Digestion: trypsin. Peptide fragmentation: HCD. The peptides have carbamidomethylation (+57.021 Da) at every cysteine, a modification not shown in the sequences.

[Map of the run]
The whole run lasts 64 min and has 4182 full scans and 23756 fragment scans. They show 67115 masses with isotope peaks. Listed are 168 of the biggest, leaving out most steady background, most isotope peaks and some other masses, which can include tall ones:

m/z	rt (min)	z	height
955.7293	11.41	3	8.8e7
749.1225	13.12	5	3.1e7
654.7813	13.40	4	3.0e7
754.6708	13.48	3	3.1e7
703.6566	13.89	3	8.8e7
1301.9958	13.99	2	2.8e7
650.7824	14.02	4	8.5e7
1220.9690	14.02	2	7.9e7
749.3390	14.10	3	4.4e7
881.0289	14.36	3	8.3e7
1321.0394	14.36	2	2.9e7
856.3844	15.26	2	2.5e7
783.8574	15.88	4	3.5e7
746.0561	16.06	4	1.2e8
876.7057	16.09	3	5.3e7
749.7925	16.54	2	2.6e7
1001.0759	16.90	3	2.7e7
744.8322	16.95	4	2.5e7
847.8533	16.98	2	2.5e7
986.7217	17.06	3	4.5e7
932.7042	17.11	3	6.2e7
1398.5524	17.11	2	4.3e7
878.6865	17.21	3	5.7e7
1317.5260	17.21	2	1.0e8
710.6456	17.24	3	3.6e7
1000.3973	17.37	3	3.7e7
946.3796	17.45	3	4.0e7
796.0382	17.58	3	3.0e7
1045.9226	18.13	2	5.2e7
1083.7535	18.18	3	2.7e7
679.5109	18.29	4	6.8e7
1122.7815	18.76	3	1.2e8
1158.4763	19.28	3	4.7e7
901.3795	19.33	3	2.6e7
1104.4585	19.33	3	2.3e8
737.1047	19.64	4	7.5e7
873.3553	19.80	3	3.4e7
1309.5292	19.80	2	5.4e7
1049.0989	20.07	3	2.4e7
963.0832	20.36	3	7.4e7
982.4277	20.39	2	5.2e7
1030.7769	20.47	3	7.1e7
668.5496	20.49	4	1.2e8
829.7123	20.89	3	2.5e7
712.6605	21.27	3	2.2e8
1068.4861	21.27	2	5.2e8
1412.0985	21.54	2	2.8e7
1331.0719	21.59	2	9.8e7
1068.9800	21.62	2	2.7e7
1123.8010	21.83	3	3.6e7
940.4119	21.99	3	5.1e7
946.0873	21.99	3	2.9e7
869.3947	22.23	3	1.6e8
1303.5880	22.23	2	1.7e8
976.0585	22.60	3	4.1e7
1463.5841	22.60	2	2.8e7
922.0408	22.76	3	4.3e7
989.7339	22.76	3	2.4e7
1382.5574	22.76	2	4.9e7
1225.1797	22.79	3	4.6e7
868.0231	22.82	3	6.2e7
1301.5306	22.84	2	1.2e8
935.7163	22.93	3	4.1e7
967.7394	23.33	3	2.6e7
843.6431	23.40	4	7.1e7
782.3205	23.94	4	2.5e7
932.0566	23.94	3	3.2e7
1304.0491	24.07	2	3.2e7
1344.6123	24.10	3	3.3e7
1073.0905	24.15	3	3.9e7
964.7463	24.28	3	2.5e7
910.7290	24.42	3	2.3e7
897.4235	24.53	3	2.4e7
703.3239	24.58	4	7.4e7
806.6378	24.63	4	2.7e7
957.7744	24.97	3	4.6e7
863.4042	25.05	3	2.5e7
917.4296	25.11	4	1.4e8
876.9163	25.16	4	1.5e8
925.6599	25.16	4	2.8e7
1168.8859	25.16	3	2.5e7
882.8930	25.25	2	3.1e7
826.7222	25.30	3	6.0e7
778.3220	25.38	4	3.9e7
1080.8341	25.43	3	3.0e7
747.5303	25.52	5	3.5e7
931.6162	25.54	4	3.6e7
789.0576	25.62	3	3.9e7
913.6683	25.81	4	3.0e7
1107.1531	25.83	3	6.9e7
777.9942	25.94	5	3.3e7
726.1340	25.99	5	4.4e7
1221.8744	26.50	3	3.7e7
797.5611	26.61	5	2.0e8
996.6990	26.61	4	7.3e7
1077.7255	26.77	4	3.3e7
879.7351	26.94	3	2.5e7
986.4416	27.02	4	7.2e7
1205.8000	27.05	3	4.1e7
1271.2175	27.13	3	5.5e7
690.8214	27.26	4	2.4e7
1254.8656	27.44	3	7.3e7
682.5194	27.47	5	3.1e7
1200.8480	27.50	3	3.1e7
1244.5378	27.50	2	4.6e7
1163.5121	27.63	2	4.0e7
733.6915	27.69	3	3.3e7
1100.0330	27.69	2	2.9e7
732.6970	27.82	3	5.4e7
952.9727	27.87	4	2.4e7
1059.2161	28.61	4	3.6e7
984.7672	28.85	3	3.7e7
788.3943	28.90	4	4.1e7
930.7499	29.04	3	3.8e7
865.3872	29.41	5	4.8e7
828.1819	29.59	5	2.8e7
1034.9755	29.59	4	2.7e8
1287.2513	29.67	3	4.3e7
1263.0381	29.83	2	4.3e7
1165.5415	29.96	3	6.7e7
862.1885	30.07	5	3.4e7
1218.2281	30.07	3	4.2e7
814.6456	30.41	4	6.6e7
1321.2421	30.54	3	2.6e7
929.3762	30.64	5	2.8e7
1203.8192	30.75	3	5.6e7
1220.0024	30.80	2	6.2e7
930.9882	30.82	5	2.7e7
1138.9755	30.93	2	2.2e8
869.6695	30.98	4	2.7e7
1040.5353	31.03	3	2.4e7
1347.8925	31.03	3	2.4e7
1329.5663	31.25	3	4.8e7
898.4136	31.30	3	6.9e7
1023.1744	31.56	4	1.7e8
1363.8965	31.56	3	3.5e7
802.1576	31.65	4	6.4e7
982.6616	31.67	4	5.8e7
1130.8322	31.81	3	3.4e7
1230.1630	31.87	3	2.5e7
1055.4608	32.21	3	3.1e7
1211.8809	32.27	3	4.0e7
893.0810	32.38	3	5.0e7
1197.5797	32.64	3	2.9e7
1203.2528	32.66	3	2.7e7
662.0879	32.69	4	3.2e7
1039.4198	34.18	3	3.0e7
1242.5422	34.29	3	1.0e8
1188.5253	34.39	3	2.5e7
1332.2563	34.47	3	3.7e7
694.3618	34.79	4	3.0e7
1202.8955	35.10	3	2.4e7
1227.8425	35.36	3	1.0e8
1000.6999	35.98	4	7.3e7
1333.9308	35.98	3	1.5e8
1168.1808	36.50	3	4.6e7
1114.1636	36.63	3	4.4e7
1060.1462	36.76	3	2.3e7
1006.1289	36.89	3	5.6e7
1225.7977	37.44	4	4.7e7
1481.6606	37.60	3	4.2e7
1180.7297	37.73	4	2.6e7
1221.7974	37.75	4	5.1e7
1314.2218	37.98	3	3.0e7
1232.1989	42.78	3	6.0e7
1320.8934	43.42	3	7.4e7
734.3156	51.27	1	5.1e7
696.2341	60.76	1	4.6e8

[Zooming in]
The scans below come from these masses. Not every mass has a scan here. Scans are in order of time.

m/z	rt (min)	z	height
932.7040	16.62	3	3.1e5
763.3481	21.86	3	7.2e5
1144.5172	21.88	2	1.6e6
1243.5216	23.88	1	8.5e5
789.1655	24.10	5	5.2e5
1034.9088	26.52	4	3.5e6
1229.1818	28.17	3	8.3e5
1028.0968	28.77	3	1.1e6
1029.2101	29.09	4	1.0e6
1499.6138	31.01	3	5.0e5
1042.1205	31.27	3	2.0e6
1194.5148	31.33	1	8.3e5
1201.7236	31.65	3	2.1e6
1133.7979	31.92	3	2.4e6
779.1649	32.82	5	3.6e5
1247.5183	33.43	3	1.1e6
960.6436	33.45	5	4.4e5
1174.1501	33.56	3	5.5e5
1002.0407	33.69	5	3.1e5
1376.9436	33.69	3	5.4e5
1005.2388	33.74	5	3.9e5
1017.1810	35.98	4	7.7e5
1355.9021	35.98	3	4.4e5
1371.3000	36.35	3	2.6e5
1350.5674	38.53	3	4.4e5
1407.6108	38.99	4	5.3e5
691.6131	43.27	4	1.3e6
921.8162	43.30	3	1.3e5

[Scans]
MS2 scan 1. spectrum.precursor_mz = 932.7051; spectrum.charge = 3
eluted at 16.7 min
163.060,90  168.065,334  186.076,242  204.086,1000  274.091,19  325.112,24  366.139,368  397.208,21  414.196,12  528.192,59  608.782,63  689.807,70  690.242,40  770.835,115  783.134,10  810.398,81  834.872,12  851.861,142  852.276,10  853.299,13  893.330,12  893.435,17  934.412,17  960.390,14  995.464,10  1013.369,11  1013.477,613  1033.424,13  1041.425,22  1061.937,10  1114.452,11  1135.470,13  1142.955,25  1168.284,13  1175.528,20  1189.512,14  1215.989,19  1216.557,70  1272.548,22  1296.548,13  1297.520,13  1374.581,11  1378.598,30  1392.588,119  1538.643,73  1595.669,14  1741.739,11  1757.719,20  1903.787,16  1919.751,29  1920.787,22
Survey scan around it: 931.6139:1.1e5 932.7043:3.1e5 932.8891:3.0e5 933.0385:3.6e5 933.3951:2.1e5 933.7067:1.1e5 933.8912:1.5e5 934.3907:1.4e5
Best candidate: not identified

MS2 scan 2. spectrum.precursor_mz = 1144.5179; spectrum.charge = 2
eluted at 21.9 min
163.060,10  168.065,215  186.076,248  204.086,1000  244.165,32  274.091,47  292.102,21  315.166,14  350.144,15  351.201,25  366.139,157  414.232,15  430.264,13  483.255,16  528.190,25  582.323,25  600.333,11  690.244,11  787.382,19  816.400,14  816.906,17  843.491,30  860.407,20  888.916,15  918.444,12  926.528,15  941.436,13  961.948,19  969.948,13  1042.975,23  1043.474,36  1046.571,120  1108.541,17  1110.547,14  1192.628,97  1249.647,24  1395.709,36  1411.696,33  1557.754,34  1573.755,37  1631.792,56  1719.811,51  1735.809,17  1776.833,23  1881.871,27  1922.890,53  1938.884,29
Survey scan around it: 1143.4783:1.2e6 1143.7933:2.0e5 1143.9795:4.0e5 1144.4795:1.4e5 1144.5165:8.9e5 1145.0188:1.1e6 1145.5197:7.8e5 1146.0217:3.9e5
Best candidate: TVNVSVPK plus an N-glycan near 1445 Da; its composition is open [90%]
Annotated peaks: 168.065 (HexNAc-2H2O oxonium); 186.076 (HexNAc-H2O oxonium); 204.086 (HexNAc oxonium); 244.165 (y2); 315.166 (b3); 366.139 (HexHexNAc oxonium); 414.232 (b4); 430.264 (y4); 483.255 (b5-H2O); 528.190 (Hex2HexNAc oxonium); 582.323 (b6-H2O); 600.333 (b6); 787.382 (Y4++); 843.491 (Y0); 1046.571 (Y1); 1192.628 (Y1+Fuc); 1249.647 (Y2); 1395.709 (Y2+Fuc); 1411.696 (Y3); 1573.755 (Y4); 1735.809 (Y5)

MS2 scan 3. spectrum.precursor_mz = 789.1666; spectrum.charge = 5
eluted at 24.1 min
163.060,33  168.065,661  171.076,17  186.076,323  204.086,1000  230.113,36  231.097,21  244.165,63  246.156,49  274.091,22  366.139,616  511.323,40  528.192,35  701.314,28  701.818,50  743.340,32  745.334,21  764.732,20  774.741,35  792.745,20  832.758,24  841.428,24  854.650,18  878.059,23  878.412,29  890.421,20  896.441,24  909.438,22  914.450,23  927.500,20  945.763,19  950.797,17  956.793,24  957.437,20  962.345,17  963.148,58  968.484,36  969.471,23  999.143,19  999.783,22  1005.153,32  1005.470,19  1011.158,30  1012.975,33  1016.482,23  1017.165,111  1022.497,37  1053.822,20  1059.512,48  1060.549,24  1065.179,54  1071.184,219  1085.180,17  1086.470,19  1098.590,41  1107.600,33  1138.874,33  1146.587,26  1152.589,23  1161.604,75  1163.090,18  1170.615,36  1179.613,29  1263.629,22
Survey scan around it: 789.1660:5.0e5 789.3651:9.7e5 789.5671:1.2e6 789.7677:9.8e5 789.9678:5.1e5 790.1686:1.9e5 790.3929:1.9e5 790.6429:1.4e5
Best candidate: unassigned

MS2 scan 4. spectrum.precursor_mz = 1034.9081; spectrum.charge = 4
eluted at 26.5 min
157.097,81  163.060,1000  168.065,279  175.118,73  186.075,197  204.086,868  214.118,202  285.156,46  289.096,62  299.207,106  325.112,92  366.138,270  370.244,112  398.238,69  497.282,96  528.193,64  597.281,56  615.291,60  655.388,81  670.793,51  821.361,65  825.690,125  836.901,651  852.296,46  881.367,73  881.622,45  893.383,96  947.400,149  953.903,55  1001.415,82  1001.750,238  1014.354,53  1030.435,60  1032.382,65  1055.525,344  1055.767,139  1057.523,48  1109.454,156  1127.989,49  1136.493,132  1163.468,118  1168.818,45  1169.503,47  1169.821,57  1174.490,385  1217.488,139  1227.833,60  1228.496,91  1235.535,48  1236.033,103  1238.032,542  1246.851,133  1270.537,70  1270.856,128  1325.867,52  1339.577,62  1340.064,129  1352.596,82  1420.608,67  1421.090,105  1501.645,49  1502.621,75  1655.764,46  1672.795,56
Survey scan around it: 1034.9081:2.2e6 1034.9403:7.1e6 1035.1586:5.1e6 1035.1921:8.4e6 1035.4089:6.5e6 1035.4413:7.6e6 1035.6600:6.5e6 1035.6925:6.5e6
Best candidate: not identified

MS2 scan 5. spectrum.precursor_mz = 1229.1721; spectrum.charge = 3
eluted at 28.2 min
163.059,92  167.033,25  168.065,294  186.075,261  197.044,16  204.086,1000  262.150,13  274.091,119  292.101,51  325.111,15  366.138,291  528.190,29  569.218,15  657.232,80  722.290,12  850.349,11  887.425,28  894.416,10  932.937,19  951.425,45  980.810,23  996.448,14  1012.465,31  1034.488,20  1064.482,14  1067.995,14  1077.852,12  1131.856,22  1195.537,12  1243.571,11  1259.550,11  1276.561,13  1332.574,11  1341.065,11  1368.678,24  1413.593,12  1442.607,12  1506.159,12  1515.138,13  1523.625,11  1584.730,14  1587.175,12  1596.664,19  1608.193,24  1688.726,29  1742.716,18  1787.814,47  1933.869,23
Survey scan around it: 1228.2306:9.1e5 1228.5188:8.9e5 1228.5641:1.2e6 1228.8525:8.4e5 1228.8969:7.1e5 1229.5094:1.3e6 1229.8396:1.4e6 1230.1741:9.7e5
Best candidate: none found

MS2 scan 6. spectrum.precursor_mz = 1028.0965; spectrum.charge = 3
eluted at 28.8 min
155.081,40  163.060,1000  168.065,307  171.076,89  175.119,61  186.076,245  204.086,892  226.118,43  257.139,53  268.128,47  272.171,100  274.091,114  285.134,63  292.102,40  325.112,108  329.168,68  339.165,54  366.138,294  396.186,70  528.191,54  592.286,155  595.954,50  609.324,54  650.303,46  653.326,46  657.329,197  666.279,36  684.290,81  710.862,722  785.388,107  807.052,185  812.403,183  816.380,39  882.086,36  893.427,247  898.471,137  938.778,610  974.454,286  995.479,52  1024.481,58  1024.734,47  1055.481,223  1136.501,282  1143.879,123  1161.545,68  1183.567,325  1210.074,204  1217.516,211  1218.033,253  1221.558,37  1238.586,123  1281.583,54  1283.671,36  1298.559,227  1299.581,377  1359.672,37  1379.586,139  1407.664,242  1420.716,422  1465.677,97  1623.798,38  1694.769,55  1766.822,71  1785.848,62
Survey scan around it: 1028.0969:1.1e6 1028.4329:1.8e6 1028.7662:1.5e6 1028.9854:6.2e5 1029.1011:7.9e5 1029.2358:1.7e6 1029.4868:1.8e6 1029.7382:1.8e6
Best candidate: HFNTSLVFPR with an N-glycan of about 1865 Da, composition not settled [90%]
Annotated peaks: 168.065 (HexNAc-2H2O oxonium); 175.119 (y1); 186.076 (HexNAc-H2O oxonium); 204.086 (HexNAc oxonium); 257.139 (a2); 272.171 (y2); 285.134 (b2); 366.138 (HexHexNAc oxonium); 528.191 (Hex2HexNAc oxonium); 595.954 (Y3+++); 609.324 (Y0++); 710.862 (Y1++); 812.403 (Y2++); 893.427 (Y3++); 974.454 (Y4++); 1055.481 (Y5++); 1420.716 (Y1); 1623.798 (Y2); 1785.848 (Y3)

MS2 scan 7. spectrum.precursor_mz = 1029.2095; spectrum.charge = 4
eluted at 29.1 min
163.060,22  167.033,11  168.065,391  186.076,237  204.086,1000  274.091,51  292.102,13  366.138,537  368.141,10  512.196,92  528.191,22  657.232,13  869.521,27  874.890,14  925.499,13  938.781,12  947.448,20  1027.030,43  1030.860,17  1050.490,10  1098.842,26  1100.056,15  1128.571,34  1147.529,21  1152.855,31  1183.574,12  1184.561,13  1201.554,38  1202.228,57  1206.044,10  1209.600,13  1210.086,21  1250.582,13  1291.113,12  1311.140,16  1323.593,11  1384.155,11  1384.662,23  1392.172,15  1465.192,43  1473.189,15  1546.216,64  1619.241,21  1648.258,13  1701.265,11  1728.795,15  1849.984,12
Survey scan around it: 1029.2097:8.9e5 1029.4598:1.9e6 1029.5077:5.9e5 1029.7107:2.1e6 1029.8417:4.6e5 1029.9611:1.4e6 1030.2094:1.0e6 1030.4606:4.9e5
Best candidate: unassigned

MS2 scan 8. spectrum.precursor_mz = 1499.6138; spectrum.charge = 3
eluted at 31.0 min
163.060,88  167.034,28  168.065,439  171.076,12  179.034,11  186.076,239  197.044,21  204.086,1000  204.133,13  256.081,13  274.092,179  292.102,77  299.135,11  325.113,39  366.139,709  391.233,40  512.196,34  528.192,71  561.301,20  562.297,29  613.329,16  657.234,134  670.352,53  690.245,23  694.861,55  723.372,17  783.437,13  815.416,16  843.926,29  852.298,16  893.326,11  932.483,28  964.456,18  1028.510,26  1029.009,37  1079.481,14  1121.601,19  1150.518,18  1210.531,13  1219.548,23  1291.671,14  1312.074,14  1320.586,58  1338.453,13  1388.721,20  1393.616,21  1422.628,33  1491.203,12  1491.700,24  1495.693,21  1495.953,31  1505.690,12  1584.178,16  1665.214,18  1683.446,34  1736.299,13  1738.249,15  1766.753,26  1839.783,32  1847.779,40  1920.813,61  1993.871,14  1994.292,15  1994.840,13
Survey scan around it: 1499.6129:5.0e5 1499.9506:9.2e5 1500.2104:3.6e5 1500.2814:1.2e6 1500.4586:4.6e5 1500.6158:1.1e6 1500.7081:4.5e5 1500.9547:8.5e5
Best candidate: QLSCVANQN(+2059.73)GSQADCELGNPFK [90%]
Annotated peaks: 168.065 (HexNAc-2H2O oxonium); 186.076 (HexNAc-H2O oxonium); 204.086 (HexNAc oxonium); 274.092 (NeuAc-H2O oxonium); 292.102 (NeuAc oxonium); 366.139 (HexHexNAc oxonium); 391.233 (y3); 512.196 (HexHexNAcFuc oxonium); 528.192 (Hex2HexNAc oxonium); 562.297 (y5); 657.234 (HexHexNAcNeuAc oxonium); 964.456 (y8); 1079.481 (y9); 1150.518 (y10); 1320.586 (Y1++); 1393.616 (Y1+Fuc++); 1422.628 (y13); 1584.178 (Y4++); 1665.214 (Y5++)

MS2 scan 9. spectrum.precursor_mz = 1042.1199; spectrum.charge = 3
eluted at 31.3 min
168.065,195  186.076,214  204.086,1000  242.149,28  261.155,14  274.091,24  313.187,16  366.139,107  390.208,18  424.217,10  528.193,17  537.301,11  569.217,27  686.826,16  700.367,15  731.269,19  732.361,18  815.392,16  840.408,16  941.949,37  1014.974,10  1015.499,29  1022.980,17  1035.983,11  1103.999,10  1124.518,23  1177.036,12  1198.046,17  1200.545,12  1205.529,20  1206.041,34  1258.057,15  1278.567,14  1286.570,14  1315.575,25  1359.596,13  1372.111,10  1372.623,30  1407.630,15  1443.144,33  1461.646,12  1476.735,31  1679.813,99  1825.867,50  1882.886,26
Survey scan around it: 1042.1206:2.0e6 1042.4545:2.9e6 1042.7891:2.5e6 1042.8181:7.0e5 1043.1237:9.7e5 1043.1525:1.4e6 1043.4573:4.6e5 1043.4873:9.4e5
Best candidate: YAN(+1647.61)ITVDYLYNK [90%]
Annotated peaks: 168.065 (HexNAc-2H2O oxonium); 186.076 (HexNAc-H2O oxonium); 204.086 (HexNAc oxonium); 261.155 (y2); 366.139 (HexHexNAc oxonium); 424.217 (y3); 528.193 (Hex2HexNAc oxonium); 537.301 (y4); 700.367 (y5); 815.392 (y6); 840.408 (Y1++); 941.949 (Y2++); 1014.974 (Y2+Fuc++); 1015.499 (y8); 1022.980 (Y3++); 1103.999 (Y4++); 1476.735 (Y0); 1679.813 (Y1); 1825.867 (Y1+Fuc); 1882.886 (Y2)

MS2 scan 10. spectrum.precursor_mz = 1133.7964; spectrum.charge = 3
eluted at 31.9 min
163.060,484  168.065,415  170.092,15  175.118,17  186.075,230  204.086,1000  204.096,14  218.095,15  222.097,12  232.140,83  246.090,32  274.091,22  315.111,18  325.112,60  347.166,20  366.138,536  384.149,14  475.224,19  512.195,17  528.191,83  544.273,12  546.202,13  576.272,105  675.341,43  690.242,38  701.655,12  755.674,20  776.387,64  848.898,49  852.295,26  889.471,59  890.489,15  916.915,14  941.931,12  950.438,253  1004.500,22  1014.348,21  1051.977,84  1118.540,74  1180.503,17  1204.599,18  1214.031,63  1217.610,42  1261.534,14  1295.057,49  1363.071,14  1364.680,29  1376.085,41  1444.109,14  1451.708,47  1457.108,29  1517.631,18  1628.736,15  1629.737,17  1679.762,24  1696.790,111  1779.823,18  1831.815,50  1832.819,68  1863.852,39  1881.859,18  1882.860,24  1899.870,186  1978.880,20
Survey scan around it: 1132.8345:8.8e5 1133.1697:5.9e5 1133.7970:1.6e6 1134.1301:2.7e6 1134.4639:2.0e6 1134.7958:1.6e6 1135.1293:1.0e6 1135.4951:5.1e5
Best candidate: NMSFVNDLTVTQDGR carrying about 1703 Da of N-glycan of unsettled composition [90%]
Annotated peaks: 168.065 (HexNAc-2H2O oxonium); 175.118 (y1); 186.075 (HexNAc-H2O oxonium); 204.086 (HexNAc oxonium); 218.095 (a2); 232.140 (y2); 246.090 (b2); 315.111 (b3-H2O); 347.166 (y3); 366.138 (HexHexNAc oxonium); 475.224 (y4); 528.191 (Hex2HexNAc oxonium); 576.272 (y5); 675.341 (y6); 701.655 (Y2+++); 755.674 (Y3+++); 776.387 (y7); 848.898 (Y0++); 889.471 (y8); 950.438 (Y1++); 1004.500 (y9); 1051.977 (Y2++); 1118.540 (y10); 1214.031 (Y4++); 1217.610 (y11); 1295.057 (Y5++); 1364.680 (y12); 1451.708 (y13); 1696.790 (Y0); 1899.870 (Y1)

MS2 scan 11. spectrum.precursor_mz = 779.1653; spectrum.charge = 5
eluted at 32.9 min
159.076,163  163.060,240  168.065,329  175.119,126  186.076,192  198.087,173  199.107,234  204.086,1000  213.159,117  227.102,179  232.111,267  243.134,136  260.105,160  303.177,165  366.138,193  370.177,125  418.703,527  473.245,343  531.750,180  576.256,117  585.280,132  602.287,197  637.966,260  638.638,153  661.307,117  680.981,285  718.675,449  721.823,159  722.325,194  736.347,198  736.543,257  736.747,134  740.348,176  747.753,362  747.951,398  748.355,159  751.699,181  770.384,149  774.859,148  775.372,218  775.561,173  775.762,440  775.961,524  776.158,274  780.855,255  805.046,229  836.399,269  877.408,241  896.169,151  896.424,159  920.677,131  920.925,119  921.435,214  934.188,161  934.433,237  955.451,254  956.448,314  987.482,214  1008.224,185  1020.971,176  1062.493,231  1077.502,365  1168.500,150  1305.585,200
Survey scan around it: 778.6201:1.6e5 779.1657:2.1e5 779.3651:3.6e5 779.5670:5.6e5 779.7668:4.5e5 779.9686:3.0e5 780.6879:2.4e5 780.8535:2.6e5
Best candidate: ASGPPGNEHLYENLCVLEASPTLHGGEPEPHEGPGSR [90%]
Annotated peaks: 159.076 (b2); 175.119 (y1); 198.087 (b3-H2O); 199.107 (int. PT); 213.159 (int. VL); 227.102 (int. EP); 232.111 (int. CV-CO); 243.134 (int. LE); 260.105 (int. CV); 370.177 (y7++); 418.703 (y8++); 473.245 (y5); 531.750 (y10++); 585.280 (y17+++); 602.287 (y6); 637.966 (y19+++); 680.981 (y20+++); 718.675 (y21+++); 721.823 (y14++); 722.325 (y7-NH3); 740.348 (b14++); 751.699 (y22+++); 775.561 (parent-H2O^5); 775.762 (parent-NH3^5); 775.961 (parent-NH3^5 isotope); 776.158 (parent-NH3^5 2nd isotope); 805.046 (y23+++); 836.399 (y8); 877.408 (y17++); 920.925 (y18++); 921.435 (y18++ isotope); 956.448 (y19++); 1020.971 (y20++); 1062.493 (y10); 1077.502 (y21++); 1305.585 (y13)

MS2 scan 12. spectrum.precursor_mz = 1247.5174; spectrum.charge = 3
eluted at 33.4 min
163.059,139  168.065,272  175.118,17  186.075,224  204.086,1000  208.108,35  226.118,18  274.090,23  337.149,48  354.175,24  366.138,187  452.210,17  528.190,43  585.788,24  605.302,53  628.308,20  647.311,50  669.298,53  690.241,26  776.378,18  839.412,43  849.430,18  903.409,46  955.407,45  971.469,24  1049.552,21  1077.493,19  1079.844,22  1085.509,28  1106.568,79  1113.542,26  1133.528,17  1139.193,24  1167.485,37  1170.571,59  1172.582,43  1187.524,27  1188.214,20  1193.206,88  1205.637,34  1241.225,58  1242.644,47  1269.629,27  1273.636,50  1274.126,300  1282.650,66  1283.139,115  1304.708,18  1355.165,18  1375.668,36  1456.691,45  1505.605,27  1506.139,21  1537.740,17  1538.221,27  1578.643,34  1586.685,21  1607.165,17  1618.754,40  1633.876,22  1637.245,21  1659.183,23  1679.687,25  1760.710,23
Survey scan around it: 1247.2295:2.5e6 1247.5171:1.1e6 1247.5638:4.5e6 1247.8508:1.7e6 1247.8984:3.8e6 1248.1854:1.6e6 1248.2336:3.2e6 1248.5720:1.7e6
Best candidate: no confident match

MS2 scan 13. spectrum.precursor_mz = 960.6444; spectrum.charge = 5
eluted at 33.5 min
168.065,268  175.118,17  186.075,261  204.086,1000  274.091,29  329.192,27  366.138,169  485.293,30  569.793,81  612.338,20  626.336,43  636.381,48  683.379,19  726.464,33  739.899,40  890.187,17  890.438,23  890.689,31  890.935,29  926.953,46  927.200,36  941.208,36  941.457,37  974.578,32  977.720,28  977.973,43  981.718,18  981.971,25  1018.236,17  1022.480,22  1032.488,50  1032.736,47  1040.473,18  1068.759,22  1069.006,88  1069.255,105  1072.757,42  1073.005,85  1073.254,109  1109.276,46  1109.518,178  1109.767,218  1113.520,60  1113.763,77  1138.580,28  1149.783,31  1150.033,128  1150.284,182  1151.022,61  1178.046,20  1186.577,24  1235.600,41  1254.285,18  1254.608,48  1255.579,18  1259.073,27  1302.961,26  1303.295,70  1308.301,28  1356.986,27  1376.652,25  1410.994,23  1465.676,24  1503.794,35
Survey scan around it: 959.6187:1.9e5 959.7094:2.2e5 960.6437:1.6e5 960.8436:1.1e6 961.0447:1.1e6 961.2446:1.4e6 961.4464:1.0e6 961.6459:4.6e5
Best candidate: FRVPLLHCDLINPGAQNISNCTYADRPGR, carrying an N-glycan of composition HexNAc4Hex3Fuc1 (+1444.534 Da) at an undetermined site [90%]
Annotated peaks: 168.065 (HexNAc-2H2O oxonium); 175.118 (y1); 186.075 (HexNAc-H2O oxonium); 204.086 (HexNAc oxonium); 329.192 (y3); 366.138 (HexHexNAc oxonium); 485.293 (y4); 569.793 (b9++); 626.336 (b10++); 726.464 (b6); 739.899 (b12++); 890.187 (Y1++++); 890.438 (Y1++++ isotope); 890.689 (Y1++++ 2nd isotope); 890.935 (Y1++++ 3rd isotope); 1138.580 (b9); 1186.577 (Y1+++); 1254.285 (Y2+++); 1302.961 (Y2+Fuc+++); 1303.295 (Y2+Fuc+++ isotope); 1308.301 (Y3+++)

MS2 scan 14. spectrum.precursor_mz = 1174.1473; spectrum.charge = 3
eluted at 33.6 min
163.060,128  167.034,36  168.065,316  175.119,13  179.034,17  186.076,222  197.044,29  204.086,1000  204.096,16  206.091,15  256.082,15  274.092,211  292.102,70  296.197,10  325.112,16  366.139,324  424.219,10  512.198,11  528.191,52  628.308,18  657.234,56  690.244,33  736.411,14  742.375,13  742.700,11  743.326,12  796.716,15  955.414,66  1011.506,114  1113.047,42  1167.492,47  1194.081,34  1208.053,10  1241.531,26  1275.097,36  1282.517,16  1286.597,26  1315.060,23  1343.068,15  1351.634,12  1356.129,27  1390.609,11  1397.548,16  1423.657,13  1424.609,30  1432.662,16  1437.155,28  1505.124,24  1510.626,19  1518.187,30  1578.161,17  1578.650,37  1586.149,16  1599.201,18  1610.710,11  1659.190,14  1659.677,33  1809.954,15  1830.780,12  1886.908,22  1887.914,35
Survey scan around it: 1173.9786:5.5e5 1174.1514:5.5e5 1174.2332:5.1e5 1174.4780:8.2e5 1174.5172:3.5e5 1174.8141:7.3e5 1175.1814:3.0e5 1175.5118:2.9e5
Best candidate: NATYGYVLDDPDPDDGFNYK, glycosylated (about 1241 Da of glycan, composition uncertain) [90%]
Annotated peaks: 168.065 (HexNAc-2H2O oxonium); 186.076 (HexNAc-H2O oxonium); 204.086 (HexNAc oxonium); 366.139 (HexHexNAc oxonium); 424.219 (y3); 512.198 (HexHexNAcFuc oxonium); 528.191 (Hex2HexNAc oxonium); 628.308 (y5); 955.414 (y8); 1167.492 (y10); 1241.531 (Y1++); 1282.517 (y11); 1343.068 (Y2++); 1397.548 (y12); 1505.124 (Y4++); 1510.626 (y13); 1586.149 (Y5++)

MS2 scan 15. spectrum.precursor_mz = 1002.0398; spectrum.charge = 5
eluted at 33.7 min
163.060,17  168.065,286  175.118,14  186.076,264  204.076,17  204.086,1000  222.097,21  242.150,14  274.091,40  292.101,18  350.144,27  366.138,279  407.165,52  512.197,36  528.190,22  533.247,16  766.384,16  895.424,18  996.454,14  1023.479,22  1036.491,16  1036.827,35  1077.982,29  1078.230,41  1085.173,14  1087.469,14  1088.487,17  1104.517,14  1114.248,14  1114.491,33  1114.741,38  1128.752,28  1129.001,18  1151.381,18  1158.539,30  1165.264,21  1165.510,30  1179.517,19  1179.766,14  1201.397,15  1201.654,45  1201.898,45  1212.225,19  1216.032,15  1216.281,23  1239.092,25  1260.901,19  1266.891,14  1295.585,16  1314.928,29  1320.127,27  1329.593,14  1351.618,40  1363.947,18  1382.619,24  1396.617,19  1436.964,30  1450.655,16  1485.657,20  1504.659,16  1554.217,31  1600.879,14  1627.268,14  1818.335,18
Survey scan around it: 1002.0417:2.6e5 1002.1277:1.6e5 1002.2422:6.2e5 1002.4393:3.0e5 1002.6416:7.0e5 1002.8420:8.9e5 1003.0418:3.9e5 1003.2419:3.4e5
Best candidate: IQGEEIVFHDLN(+2100.76)LTAHGISHCPTCR as its M+1 isotope [90%]
Annotated peaks: 168.065 (HexNAc-2H2O oxonium); 175.118 (y1); 186.076 (HexNAc-H2O oxonium); 204.086 (HexNAc oxonium); 242.150 (b2); 274.091 (NeuAc-H2O oxonium); 292.101 (NeuAc oxonium); 366.138 (HexHexNAc oxonium); 407.165 (y6-NH3++); 512.197 (HexHexNAcFuc oxonium); 528.190 (Hex2HexNAc oxonium); 533.247 (y4); 1036.491 (b9-NH3); 1085.173 (Y1+Fuc+++); 1087.469 (y9); 1212.225 (Y4+++); 1239.092 (y21++); 1295.585 (y11); 1396.617 (y12); 1554.217 (Y1++); 1627.268 (Y1+Fuc++)

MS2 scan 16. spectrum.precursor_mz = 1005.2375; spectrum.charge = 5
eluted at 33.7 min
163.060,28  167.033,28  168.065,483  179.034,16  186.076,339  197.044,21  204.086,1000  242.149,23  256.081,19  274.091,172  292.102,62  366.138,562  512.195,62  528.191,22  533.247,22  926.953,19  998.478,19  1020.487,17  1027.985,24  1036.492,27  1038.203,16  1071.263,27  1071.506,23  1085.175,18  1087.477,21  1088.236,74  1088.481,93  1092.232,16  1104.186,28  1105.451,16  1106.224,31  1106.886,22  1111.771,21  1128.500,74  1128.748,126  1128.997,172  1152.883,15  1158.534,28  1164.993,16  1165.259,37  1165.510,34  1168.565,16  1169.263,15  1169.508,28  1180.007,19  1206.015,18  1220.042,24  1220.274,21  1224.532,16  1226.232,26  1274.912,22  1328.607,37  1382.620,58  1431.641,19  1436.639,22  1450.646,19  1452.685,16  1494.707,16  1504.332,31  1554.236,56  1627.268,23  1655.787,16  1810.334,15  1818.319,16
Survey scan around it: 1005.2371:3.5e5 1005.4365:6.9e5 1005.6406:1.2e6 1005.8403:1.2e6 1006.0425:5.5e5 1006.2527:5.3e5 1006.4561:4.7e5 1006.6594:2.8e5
Best candidate: IQGEEIVFHDLNLTAHGISHCPTCR with an N-glycan of about 2118 Da, composition not settled [90%]
Annotated peaks: 168.065 (HexNAc-2H2O oxonium); 186.076 (HexNAc-H2O oxonium); 204.086 (HexNAc oxonium); 242.149 (b2); 366.138 (HexHexNAc oxonium); 512.195 (HexHexNAcFuc oxonium); 528.191 (Hex2HexNAc oxonium); 533.247 (y4); 1036.492 (b9-NH3); 1085.175 (Y1+Fuc+++); 1087.477 (y9); 1104.186 (Y2+++); 1152.883 (Y2+Fuc+++); 1168.565 (b10); 1224.532 (y10); 1452.685 (Y0++); 1554.236 (Y1++); 1627.268 (Y1+Fuc++); 1655.787 (Y2++)

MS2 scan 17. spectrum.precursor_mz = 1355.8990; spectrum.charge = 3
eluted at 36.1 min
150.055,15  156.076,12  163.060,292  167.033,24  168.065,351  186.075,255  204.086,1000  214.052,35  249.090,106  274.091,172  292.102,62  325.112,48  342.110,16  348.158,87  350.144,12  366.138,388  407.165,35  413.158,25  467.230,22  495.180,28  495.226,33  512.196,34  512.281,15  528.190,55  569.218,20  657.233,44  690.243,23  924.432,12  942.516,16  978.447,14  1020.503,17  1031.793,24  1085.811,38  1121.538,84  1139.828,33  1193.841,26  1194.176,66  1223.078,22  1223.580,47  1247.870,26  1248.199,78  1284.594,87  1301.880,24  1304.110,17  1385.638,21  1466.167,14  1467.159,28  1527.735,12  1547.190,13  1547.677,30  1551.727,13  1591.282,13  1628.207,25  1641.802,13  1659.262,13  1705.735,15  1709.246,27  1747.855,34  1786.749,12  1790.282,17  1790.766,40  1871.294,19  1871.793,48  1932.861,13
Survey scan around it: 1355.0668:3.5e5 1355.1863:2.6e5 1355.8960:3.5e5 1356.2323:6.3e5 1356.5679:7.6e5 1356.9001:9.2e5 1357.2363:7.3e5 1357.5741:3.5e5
Best candidate: TM(+15.99)VFPVMYLNESVHIDK plus an N-glycan near 2027 Da; its composition is open [90%]
Annotated peaks: 168.065 (HexNAc-2H2O oxonium); 186.075 (HexNAc-H2O oxonium); 204.086 (HexNAc oxonium); 249.090 (b2); 348.158 (b3); 366.138 (HexHexNAc oxonium); 467.230 (a4); 495.226 (b4); 512.281 (y4); 528.190 (Hex2HexNAc oxonium); 924.432 (y8-NH3); 1121.538 (Y1++); 1223.078 (Y2++); 1223.580 (Y2++ isotope); 1304.110 (Y3++); 1466.167 (Y5++)

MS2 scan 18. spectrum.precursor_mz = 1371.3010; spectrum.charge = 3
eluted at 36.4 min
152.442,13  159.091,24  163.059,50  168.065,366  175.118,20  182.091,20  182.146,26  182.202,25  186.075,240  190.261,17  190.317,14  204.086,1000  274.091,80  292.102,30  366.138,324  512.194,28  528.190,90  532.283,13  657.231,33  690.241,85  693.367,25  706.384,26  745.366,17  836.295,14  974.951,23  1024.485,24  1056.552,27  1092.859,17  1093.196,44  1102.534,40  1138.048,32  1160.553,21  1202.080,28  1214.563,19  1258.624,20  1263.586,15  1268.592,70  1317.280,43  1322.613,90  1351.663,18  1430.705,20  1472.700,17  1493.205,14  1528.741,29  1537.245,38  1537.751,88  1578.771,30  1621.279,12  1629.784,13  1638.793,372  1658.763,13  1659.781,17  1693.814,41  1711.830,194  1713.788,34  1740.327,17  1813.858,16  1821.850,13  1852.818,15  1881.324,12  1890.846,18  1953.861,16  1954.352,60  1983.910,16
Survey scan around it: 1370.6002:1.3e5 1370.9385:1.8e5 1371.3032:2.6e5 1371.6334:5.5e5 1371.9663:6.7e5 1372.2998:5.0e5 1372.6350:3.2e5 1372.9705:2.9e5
Best candidate: VNGTWLQAGVVSWGEGCAQPNRPGIYTR plus an N-glycan near 1038 Da; its composition is open [90%]
Annotated peaks: 159.091 (imm. W); 168.065 (HexNAc-2H2O oxonium); 175.118 (y1); 186.075 (HexNAc-H2O oxonium); 204.086 (HexNAc oxonium); 366.138 (HexHexNAc oxonium); 512.194 (HexHexNAcFuc oxonium); 528.190 (Hex2HexNAc oxonium); 706.384 (y6); 745.366 (y13++); 974.951 (y17++); 1024.485 (y18++); 1056.552 (y9-NH3); 1092.859 (Y1+++); 1093.196 (Y1+++ isotope); 1102.534 (y20++); 1138.048 (y21++); 1160.553 (Y2+++); 1202.080 (y22++); 1214.563 (Y3+++); 1258.624 (y23++); 1268.592 (Y4+++); 1322.613 (Y5+++); 1351.663 (y24++); 1430.705 (y26++); 1472.700 (y13-NH3); 1537.245 (Y0++); 1537.751 (Y0++ isotope); 1638.793 (Y1++); 1658.763 (y15-NH3); 1711.830 (Y1+Fuc++); 1740.327 (Y2++); 1983.910 (b19-NH3)

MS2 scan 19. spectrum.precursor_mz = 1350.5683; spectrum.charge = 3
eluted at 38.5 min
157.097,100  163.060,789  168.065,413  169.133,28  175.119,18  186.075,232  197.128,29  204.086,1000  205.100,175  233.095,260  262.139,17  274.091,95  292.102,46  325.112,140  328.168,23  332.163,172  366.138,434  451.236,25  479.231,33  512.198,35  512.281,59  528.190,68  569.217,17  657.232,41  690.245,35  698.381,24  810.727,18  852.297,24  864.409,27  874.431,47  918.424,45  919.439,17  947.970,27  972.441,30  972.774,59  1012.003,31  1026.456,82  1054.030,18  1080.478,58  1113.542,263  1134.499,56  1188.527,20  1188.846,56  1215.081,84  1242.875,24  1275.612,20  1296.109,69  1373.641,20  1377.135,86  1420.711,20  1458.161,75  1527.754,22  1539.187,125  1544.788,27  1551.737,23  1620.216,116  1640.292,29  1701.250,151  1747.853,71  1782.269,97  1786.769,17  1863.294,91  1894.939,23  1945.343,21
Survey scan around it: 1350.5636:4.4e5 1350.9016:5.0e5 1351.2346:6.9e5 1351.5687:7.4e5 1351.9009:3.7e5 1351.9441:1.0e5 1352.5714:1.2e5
Best candidate: TMVFPVMYLNESVHIDK with an N-glycan of about 2027 Da, composition not settled [90%]
Annotated peaks: 168.065 (HexNAc-2H2O oxonium); 169.133 (int. PV-CO); 186.075 (HexNAc-H2O oxonium); 197.128 (int. PV); 204.086 (HexNAc oxonium); 205.100 (a2); 233.095 (b2); 262.139 (y2); 328.168 (int. PVM); 332.163 (b3); 366.138 (HexHexNAc oxonium); 451.236 (a4); 479.231 (b4); 512.281 (y4); 528.190 (Hex2HexNAc oxonium); 698.381 (y6); 864.409 (Y3+++); 918.424 (Y4+++); 972.441 (Y5+++); 972.774 (Y5+++ isotope); 1012.003 (Y0++); 1113.542 (Y1++); 1215.081 (Y2++); 1296.109 (Y3++); 1377.135 (Y4++); 1458.161 (Y5++); 1527.754 (y13-NH3)

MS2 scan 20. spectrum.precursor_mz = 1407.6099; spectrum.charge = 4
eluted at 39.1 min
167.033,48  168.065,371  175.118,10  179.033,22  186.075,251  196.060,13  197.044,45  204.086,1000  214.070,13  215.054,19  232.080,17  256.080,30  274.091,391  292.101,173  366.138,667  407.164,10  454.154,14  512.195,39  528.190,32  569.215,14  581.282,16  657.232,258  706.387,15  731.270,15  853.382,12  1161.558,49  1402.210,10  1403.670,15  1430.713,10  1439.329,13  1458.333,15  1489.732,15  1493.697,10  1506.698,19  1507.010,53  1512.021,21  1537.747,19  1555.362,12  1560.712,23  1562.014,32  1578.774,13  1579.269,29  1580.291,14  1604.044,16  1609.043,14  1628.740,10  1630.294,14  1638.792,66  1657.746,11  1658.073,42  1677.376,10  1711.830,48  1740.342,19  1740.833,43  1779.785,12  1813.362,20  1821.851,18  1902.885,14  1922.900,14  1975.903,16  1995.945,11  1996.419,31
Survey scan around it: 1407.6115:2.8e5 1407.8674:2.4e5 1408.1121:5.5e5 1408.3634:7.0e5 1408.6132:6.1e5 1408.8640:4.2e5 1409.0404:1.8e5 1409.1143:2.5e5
Best candidate: no confident match

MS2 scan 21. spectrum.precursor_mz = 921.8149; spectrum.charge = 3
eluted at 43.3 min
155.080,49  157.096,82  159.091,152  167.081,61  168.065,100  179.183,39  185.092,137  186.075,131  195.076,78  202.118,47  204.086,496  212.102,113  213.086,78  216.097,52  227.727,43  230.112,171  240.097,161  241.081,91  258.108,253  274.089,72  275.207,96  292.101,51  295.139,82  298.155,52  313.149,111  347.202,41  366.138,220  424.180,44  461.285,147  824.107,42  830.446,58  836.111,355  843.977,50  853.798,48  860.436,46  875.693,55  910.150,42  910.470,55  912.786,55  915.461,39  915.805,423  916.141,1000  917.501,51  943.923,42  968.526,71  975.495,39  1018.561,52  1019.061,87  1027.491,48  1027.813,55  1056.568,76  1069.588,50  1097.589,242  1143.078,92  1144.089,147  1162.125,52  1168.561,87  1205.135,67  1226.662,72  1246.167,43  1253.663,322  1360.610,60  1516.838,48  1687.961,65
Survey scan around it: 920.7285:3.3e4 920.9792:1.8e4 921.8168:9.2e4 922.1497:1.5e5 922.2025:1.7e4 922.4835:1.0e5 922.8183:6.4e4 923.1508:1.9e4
Best candidate: QEPSQGTTTFAVTSILRVAAEDWKK [90%]
Annotated peaks: 157.096 (int. PS-CO); 159.091 (imm. W); 167.081 (int. PS-H2O); 185.092 (int. PS); 216.097 (int. SQ); 230.112 (a2); 240.097 (b2-H2O); 241.081 (b2-NH3); 258.108 (b2); 275.207 (y2); 295.139 (int. PSQ-H2O); 313.149 (int. PSQ); 424.180 (b4-H2O); 461.285 (y3); 836.111 (y23+++); 843.977 (y15++); 915.805 (parent-H2O+++); 916.141 (parent-NH3+++); 917.501 (y16++); 1018.561 (y18++); 1019.061 (y18++ isotope); 1097.589 (y20++); 1143.078 (b22-H2O++); 1205.135 (y22++); 1253.663 (y23++); 1516.838 (y13)

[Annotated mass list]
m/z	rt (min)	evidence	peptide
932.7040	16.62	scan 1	unknown
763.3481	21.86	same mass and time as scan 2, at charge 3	TVNVSVPK, glycosylated (about 1445 Da of glycan, composition uncertain)
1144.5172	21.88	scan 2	TVNVSVPK, glycosylated (about 1445 Da of glycan, composition uncertain)
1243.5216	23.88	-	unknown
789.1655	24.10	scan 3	unknown
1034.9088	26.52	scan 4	unknown
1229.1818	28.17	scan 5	unknown
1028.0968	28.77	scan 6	HFNTSLVFPR, glycosylated (about 1865 Da of glycan, composition uncertain)
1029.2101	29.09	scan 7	unknown
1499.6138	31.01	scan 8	QLSCVANQN(+2059.73)GSQADCELGNPFK
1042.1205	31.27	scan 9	YAN(+1647.61)ITVDYLYNK
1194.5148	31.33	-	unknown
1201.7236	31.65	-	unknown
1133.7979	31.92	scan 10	NMSFVNDLTVTQDGR with an N-glycan of about 1703 Da, composition not settled
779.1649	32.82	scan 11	ASGPPGNEHLYENLCVLEASPTLHGGEPEPHEGPGSR
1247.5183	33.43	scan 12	unknown
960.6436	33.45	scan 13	FRVPLLHCDLINPGAQNISNCTYADRPGR with an N-glycan of composition HexNAc4Hex3Fuc1 (+1444.534 Da) (unlocalised)
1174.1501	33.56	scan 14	NATYGYVLDDPDPDDGFNYK carrying about 1241 Da of N-glycan of unsettled composition
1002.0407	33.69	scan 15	IQGEEIVFHDLN(+2100.76)LTAHGISHCPTCR as its M+1 isotope
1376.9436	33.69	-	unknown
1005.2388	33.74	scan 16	IQGEEIVFHDLNLTAHGISHCPTCR, glycosylated (about 2118 Da of glycan, composition uncertain)
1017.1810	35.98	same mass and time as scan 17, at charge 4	TM(+15.99)VFPVMYLNESVHIDK, glycosylated (about 2027 Da of glycan, composition uncertain)
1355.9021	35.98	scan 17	TM(+15.99)VFPVMYLNESVHIDK, glycosylated (about 2027 Da of glycan, composition uncertain)
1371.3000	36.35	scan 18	VNGTWLQAGVVSWGEGCAQPNRPGIYTR carrying about 1038 Da of N-glycan of unsettled composition
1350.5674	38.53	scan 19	TMVFPVMYLNESVHIDK carrying about 2027 Da of N-glycan of unsettled composition
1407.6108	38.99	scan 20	unknown
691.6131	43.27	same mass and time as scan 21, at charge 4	QEPSQGTTTFAVTSILRVAAEDWKK
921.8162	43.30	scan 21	QEPSQGTTTFAVTSILRVAAEDWKK